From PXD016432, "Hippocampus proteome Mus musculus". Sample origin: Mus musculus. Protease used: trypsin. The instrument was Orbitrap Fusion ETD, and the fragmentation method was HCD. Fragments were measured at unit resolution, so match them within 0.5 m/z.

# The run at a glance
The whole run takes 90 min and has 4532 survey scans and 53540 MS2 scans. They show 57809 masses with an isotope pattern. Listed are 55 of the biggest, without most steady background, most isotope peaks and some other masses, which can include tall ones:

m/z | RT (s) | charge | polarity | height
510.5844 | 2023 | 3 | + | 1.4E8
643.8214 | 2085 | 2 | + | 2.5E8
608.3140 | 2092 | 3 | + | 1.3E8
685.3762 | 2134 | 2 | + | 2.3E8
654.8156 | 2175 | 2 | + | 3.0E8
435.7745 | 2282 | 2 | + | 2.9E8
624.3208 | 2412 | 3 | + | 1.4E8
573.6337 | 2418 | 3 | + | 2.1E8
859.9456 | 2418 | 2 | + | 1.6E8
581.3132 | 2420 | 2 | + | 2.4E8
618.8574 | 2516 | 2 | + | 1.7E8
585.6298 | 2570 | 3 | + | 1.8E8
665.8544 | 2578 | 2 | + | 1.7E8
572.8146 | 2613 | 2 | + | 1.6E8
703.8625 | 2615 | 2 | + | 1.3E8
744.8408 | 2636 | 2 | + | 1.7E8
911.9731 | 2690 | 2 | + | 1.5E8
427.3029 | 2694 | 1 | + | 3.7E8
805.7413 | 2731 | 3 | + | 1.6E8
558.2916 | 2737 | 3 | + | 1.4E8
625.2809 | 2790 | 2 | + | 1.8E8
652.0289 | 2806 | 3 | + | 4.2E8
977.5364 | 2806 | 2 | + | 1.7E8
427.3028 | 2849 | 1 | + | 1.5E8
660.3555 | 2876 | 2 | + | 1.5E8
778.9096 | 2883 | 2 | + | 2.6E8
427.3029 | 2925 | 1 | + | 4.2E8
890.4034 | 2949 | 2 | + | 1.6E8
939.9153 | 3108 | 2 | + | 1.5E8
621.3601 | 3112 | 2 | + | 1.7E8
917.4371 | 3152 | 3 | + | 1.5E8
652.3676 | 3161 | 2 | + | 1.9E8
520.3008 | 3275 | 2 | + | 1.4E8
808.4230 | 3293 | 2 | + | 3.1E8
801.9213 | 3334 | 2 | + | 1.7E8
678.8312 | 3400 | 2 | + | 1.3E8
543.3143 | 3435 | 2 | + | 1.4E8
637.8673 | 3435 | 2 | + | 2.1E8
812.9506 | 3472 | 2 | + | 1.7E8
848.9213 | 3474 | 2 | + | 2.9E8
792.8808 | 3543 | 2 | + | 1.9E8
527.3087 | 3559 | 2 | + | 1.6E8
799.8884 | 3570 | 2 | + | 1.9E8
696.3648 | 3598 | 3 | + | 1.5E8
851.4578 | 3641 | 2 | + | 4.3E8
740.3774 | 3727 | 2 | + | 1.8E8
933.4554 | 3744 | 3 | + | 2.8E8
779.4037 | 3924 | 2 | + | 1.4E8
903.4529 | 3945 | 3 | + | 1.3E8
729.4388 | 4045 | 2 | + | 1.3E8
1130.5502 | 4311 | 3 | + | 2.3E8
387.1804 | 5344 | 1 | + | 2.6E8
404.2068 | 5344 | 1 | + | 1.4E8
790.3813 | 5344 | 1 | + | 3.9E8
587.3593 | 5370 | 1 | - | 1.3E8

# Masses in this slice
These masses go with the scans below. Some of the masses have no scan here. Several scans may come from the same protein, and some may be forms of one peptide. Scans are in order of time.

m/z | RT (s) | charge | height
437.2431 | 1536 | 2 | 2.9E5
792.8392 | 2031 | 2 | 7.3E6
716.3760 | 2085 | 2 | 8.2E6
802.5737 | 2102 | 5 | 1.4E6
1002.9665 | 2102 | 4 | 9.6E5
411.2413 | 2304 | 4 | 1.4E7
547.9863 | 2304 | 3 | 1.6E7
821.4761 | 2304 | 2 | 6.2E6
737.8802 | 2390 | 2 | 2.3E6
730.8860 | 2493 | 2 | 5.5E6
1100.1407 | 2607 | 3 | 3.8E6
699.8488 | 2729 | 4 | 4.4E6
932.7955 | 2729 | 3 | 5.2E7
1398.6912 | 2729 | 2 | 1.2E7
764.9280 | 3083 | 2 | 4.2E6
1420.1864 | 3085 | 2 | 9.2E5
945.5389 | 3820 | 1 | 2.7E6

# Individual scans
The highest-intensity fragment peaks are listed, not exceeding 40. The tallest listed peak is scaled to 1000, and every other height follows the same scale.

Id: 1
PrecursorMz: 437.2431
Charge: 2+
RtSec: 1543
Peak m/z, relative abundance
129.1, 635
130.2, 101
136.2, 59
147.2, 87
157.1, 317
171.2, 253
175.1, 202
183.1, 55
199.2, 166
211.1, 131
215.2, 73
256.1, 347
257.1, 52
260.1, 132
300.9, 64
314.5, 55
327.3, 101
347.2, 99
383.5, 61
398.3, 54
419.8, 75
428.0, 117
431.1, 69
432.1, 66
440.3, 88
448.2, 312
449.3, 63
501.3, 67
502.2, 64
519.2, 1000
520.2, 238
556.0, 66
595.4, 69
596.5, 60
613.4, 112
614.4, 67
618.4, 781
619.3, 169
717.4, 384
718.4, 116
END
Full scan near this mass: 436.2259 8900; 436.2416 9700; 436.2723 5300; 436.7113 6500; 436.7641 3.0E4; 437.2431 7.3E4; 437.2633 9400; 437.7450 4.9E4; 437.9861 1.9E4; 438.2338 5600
Interpreted peaks: 129.1 = a2, 157.1 = b2, 175.1 = y1, 256.1 = b3, 260.1 = y5^2, 327.3 = a4, 347.2 = y3, 398.3 = a5, 431.1 = y4-NH3, 448.2 = y4, 449.3 = y4 iso1, 501.3 = y5-H2O, 519.2 = y5, 520.2 = y5 iso1, 618.4 = y6, 619.3 = y6 iso1, 717.4 = y7, 718.4 = y7 iso1
Possible identities:
  GVVVATGDR, 0.99

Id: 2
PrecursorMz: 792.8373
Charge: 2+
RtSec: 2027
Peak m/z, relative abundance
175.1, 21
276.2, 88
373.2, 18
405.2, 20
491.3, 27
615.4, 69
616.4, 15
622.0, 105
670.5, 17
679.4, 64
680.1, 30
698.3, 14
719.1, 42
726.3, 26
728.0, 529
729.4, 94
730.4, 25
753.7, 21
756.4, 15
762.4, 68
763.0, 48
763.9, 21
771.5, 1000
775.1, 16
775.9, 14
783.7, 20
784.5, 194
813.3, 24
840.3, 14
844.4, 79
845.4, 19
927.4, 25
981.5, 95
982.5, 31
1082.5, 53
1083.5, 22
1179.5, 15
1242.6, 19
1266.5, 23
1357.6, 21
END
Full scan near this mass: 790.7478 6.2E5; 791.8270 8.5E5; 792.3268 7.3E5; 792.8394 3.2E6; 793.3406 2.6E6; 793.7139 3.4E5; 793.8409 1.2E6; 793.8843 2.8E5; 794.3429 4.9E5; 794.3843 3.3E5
Interpreted peaks: 175.1 = y1, 276.2 = y2, 405.2 = y3, 491.3 = y8^2, 615.4 = y5, 616.4 = y5 iso1, 622.0 = y10^2, 679.4 = y11^2, 728.0 = y12^2, 729.4 = y6, 730.4 = y6 iso1, 844.4 = y7, 845.4 = y7 iso1, 981.5 = y8, 982.5 = y8 iso1, 1082.5 = y9, 1083.5 = y9 iso1, 1242.6 = y10, 1357.6 = y11
Possible identities:
  [Carbamyl]-SPDC[Carbamidomethyl]THDNPLETR, 0.85

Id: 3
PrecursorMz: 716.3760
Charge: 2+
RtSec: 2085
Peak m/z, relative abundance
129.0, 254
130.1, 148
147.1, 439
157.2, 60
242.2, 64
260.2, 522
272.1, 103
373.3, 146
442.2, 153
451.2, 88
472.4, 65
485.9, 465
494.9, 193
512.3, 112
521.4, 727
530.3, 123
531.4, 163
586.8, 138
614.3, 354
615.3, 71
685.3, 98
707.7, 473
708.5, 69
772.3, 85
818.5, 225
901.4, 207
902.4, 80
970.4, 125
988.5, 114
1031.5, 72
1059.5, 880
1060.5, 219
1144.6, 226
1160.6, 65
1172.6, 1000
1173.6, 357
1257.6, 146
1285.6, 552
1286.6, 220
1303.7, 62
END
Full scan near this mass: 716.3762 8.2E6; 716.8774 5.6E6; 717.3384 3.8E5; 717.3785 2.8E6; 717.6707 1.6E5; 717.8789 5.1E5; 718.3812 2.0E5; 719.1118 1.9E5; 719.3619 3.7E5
Interpreted peaks: 129.0 = a1 or y1-H2O, 147.1 = y1, 242.2 = y2-H2O, 260.2 = y2, 272.1 = b2, 373.3 = y3, 442.2 = b4, 451.2 = b9^2, 494.9 = b10^2, 530.3 = b11^2, 531.4 = y5, 586.8 = b12^2, 614.3 = b6, 615.3 = b6 iso1, 685.3 = b7, 707.7 = precursor-H2O^2, 772.3 = b8, 818.5 = y8, 901.4 = b9, 902.4 = b9 iso1, 970.4 = b10-H2O, 988.5 = b10, 1031.5 = a11, 1059.5 = b11, 1060.5 = b11 iso1, 1144.6 = a12, 1160.6 = y12, 1172.6 = b12, 1173.6 = b12 iso1, 1257.6 = y13-H2O or a13, 1285.6 = b13, 1286.6 = b13 iso1
Possible identities:
  RDVAGDASESALLK, 0.99

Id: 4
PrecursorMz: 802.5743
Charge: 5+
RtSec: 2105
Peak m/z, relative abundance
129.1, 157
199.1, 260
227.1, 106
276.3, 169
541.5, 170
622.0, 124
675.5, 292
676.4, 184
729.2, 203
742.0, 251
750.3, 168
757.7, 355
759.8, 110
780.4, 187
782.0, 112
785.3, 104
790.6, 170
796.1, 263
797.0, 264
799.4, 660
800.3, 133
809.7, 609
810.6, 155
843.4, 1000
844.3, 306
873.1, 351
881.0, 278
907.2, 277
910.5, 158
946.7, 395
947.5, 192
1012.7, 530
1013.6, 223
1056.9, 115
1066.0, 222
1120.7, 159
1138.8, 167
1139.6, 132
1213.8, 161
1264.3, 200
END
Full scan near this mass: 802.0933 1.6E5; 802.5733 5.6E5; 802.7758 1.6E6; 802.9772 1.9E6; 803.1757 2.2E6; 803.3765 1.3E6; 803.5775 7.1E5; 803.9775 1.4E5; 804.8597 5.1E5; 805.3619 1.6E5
Compared with scan 2, the neutral mass is about 2424.18 Da heavier. Shared peaks include scan 2's y2, y6 and y10^2.
Interpreted peaks: 199.1 = a2, 227.1 = b2, 276.3 = y2, 541.5 = b10^2 or y9^2, 622.0 = y10^2, 729.2 = y6, 742.0 = b14^2, 790.6 = y20^3, 809.7 = y21^3, 843.4 = y22^3, 881.0 = y23^3, 1012.7 = y17^2, 1120.7 = y19^2, 1213.8 = y21^2, 1264.3 = y22^2
Possible identities:
  IISAHGC[Carbamidomethyl]KVDNSSLTGESEPQTRSPDC[Carbamidomethyl]THDNPLETR, 0.90

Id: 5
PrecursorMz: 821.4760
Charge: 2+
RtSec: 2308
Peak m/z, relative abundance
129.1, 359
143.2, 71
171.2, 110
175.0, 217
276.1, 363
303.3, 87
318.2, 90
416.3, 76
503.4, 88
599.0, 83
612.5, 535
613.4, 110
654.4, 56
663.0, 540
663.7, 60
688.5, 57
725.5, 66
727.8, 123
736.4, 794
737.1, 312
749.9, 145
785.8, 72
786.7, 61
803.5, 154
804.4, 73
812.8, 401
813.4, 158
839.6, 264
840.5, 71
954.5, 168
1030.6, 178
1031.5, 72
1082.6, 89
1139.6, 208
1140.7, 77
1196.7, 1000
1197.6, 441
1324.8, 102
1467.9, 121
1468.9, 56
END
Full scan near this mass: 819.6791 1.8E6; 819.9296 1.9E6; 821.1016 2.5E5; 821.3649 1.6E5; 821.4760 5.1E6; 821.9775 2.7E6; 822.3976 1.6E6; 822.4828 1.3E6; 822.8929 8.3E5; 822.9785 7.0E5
Interpreted peaks: 143.2 = a2, 171.2 = b2, 175.0 = y1, 303.3 = y2, 318.2 = b3, 416.3 = y3, 503.4 = b5, 599.0 = y11^2, 612.5 = y5, 613.4 = y5 iso1, 663.0 = y12^2, 688.5 = b7, 725.5 = y6, 736.4 = y13^2, 785.8 = y14^2, 803.5 = b8, 804.4 = b8 iso1, 812.8 = precursor-H2O^2, 813.4 = precursor-NH3^2, 839.6 = y7, 840.5 = y7 iso1, 954.5 = y8, 1030.6 = b10, 1031.5 = b10 iso1, 1082.6 = y9, 1139.6 = y10, 1140.7 = y10 iso1, 1196.7 = y11, 1197.6 = y11 iso1, 1324.8 = y12, 1467.9 = b14, 1468.9 = b14 iso1
Possible identities:
  AVFKGGQDNIPVLKR, 0.99

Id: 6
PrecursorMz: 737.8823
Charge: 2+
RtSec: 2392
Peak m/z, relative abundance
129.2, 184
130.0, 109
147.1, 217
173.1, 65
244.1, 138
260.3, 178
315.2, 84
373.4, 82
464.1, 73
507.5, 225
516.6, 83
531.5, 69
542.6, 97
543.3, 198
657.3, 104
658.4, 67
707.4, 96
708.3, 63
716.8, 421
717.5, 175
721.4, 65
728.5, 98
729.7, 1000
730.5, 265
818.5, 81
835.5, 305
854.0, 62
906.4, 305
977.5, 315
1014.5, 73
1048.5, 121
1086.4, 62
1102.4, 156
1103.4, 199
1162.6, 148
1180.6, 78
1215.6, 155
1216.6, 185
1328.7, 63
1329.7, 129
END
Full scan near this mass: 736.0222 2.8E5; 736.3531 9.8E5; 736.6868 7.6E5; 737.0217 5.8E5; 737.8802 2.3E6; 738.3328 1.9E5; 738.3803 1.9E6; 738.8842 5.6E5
Compared with scan 3, the neutral mass is about 43.01 Da heavier. Shared peaks include scan 3's y1, y2, y3, y5 and y8. Shifted by that mass, divided by the ion's charge: that scan's b2 to 315.2, b6 to 657.3, b7 to 728.5, b10^2 to 516.6, b11 to 1102.4.
Interpreted peaks: 129.2 = y1-H2O, 147.1 = y1, 260.3 = y2, 315.2 = b2, 373.4 = y3, 516.6 = b10^2, 531.5 = y5, 657.3 = b6, 728.5 = b7, 729.7 = precursor-NH3^2, 730.5 = y7-NH3, 818.5 = y8, 1014.5 = b10-NH3, 1102.4 = b11, 1215.6 = b12, 1328.7 = b13
Possible identities:
  [Carbamyl]-RDVAGDASESALLK, 0.70

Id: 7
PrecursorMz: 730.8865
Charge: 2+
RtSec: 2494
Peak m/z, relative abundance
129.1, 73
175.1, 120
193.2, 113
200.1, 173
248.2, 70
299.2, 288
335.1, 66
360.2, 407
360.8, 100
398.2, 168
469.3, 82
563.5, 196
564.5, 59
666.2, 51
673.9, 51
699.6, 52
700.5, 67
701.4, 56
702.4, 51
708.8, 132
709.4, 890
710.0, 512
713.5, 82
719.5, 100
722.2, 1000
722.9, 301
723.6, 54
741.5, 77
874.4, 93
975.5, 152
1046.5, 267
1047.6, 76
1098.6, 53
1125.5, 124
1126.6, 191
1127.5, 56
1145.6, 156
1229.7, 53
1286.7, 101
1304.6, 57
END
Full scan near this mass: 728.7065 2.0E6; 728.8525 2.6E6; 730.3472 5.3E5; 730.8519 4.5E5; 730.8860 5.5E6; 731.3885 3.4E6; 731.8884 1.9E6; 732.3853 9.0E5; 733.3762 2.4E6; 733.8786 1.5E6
Interpreted peaks: 175.1 = y1, 200.1 = b2, 299.2 = b3, 398.2 = b4, 469.3 = b5, 563.5 = y5, 564.5 = y5 iso1, 719.5 = y6, 722.2 = precursor-H2O^2, 874.4 = y8-NH3, 975.5 = y9-NH3, 1046.5 = y10-NH3, 1047.6 = y10-NH3 iso1, 1098.6 = b11, 1145.6 = y11-NH3, 1229.7 = b12, 1286.7 = b13
Possible identities:
  [Carbamyl]-GVVVATGDRTVMGR, 0.85

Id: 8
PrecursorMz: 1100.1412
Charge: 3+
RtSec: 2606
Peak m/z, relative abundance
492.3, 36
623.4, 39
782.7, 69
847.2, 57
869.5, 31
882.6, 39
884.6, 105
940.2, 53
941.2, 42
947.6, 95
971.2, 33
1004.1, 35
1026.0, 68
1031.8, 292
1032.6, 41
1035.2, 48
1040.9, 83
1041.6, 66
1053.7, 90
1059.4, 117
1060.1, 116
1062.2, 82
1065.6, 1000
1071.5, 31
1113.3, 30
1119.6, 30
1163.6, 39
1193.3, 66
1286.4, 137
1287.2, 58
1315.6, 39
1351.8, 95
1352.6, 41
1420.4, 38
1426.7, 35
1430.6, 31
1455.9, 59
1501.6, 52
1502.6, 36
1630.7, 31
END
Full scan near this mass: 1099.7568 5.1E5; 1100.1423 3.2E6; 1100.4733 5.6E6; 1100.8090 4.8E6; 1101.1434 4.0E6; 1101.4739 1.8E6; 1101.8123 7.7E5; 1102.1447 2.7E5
Interpreted peaks: 869.5 = y8, 884.6 = y16^2, 947.6 = y24^3, 1031.8 = y27-H2O^3 or y27-NH3^3, 1062.2 = y19^2, 1113.3 = y10, 1119.6 = y20^2, 1193.3 = y21^2, 1286.4 = y22^2, 1315.6 = y12, 1351.8 = y23^2 or b23^2, 1420.4 = y24^2, 1430.6 = y13, 1455.9 = y25^2, 1501.6 = y14, 1502.6 = y14 iso1, 1630.7 = y15
Possible identities:
  [Carbamidomethyl]-MTVAHMWFDNQIHEADTTEDQSGTSFDK, 0.55
  M[Carbamidomethyl]TVAHMWFDNQIHEADTTEDQSGTSFDK, 0.10
These differ only in where the modification sits.

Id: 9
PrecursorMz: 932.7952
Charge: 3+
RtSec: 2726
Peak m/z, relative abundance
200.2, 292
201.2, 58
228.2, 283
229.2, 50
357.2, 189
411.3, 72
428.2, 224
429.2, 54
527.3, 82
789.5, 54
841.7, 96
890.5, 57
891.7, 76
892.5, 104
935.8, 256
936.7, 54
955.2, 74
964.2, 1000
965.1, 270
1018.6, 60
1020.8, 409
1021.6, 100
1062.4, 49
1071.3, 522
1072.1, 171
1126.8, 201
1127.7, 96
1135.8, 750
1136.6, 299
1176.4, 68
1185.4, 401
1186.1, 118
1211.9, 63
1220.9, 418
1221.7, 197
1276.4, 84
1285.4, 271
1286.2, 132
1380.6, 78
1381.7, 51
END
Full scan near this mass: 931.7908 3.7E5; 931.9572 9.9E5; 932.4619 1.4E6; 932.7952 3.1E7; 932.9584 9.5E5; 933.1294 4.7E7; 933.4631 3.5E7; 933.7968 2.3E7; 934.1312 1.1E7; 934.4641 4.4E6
Interpreted peaks: 200.2 = a2, 228.2 = b2, 357.2 = b3, 411.3 = b4-NH3, 428.2 = b4, 429.2 = b4 iso1, 527.3 = b5, 789.5 = y7, 841.7 = y15^2, 890.5 = y8, 935.8 = y17^2, 955.2 = y18-H2O^2, 964.2 = y18^2, 1018.6 = y9, 1020.8 = y19^2, 1071.3 = y20^2, 1126.8 = y21-H2O^2, 1135.8 = y21^2, 1185.4 = y22^2, 1220.9 = y23^2, 1276.4 = y24-H2O^2, 1285.4 = y24^2, 1380.6 = y12, 1381.7 = y12 iso1
Possible identities:
  NLEAVETLGSTSTIC[Carbamidomethyl]SDKTGTLTQNR, 0.99

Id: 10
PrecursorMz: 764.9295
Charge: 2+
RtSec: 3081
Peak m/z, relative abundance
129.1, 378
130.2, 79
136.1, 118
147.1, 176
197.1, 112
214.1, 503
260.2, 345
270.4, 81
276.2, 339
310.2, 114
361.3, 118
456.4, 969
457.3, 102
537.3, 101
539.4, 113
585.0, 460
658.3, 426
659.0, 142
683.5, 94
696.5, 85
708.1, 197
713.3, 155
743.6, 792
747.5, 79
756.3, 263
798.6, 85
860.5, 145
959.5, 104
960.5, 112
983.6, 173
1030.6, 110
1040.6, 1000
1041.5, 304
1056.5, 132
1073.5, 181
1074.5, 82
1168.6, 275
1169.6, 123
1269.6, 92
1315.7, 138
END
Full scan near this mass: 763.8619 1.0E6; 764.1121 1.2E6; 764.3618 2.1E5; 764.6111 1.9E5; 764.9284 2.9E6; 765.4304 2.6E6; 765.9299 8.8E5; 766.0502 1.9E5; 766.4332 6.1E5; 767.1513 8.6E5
Interpreted peaks: 129.1 = y1-H2O, 147.1 = y1, 214.1 = b2, 260.2 = y2, 361.3 = b3, 456.4 = y4, 457.3 = y4 iso1, 537.3 = b10^2, 585.0 = y11^2, 658.3 = y12^2, 683.5 = y6, 708.1 = y13^2, 713.3 = b7-H2O, 798.6 = y7, 960.5 = b9, 983.6 = y9, 1040.6 = y10, 1041.5 = y10 iso1, 1056.5 = b10-NH3, 1073.5 = b10, 1074.5 = b10 iso1, 1168.6 = y11, 1169.6 = y11 iso1, 1269.6 = b12, 1315.7 = y12
Possible identities:
  [Carbamyl]-AVFKGGQDNIPVLK, 0.75

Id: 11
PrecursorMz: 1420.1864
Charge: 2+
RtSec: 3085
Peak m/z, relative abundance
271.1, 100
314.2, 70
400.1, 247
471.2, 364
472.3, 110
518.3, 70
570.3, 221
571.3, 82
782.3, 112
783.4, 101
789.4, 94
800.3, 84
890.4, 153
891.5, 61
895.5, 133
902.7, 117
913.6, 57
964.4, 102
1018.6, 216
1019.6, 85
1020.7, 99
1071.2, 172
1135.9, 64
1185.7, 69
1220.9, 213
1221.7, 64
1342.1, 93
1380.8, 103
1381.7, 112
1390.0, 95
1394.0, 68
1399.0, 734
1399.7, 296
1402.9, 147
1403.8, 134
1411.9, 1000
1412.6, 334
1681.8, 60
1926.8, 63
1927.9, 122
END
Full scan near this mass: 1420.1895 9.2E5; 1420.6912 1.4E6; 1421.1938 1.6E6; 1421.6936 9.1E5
Relative to scan 9, this peptide measures about 42.99 Da heavier. The peaks in common include that scan's y7, y8, y9, y12, y18^2, y19^2, y20^2 and y21^2. Moved by the same mass: scan 9's b2 to 271.1, b3 to 400.1, b4 to 471.2, b5 to 570.3.
Interpreted peaks: 271.1 = b2, 400.1 = b3, 471.2 = b4, 472.3 = b4 iso1, 518.3 = y4, 570.3 = b5, 571.3 = b5 iso1, 782.3 = b7-H2O, 789.4 = y7, 800.3 = b7, 890.4 = y8, 891.5 = y8 iso1, 895.5 = b8-H2O, 913.6 = b8, 964.4 = y18^2, 1018.6 = y9, 1019.6 = y9 iso1, 1020.7 = y19^2, 1071.2 = y20^2, 1135.9 = y21^2, 1220.9 = y23^2 or y11, 1342.1 = y25^2, 1380.8 = y12, 1681.8 = y15, 1926.8 = y18
Possible identities:
  [Carbamyl]-NLEAVETLGSTSTIC[Carbamidomethyl]SDKTGTLTQNR, 0.90

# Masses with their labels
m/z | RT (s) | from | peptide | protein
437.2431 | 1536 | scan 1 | GVVVATGDR | Atp1a3
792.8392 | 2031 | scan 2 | [Carbamyl]-SPDC[Carbamidomethyl]THDNPLETR | Atp1a3
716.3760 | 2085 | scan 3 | RDVAGDASESALLK | Atp1a3
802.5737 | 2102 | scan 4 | IISAHGC[Carbamidomethyl]KVDNSSLTGESEPQTRSPDC[Carbamidomethyl]THDNPLETR | Atp1a3
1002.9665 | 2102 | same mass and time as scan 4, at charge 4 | IISAHGC[Carbamidomethyl]KVDNSSLTGESEPQTRSPDC[Carbamidomethyl]THDNPLETR | Atp1a3
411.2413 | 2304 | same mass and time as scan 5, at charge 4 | AVFKGGQDNIPVLKR | Atp1a3
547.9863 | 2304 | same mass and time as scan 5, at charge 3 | AVFKGGQDNIPVLKR | Atp1a3
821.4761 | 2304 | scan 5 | AVFKGGQDNIPVLKR | Atp1a3
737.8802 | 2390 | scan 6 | [Carbamyl]-RDVAGDASESALLK (uncertain) | Atp1a3, if the peptide is right
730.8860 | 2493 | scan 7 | [Carbamyl]-GVVVATGDRTVMGR | Atp1a3
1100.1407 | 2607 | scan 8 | [Carbamidomethyl]-MTVAHMWFDNQIHEADTTEDQSGTSFDK (uncertain) | Atp1a3, if the peptide is right
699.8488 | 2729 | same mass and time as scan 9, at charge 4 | NLEAVETLGSTSTIC[Carbamidomethyl]SDKTGTLTQNR | Atp1a3 (or a close relative)
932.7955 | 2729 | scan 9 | NLEAVETLGSTSTIC[Carbamidomethyl]SDKTGTLTQNR | Atp1a3 (or a close relative)
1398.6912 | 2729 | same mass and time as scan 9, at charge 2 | NLEAVETLGSTSTIC[Carbamidomethyl]SDKTGTLTQNR | Atp1a3 (or a close relative)
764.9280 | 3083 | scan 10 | [Carbamyl]-AVFKGGQDNIPVLK (uncertain) | Atp1a3, if the peptide is right
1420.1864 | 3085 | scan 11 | [Carbamyl]-NLEAVETLGSTSTIC[Carbamidomethyl]SDKTGTLTQNR | Atp1a3 (or a close relative)
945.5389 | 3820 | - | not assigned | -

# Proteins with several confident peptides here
- Scans 1, 2, 3, 4, 5, 7, 9 and 11: 7 peptides of Sodium/potassium-transporting ATPase subunit alpha-3 (Atp1a3, Q6PIC6). These scans cover residues 195-230, 246-259, 350-375 and 421-448 of its 1013 residues. 1 of the peptides could also come from a close relative. Scans 6, 8 and 10 may belong here too.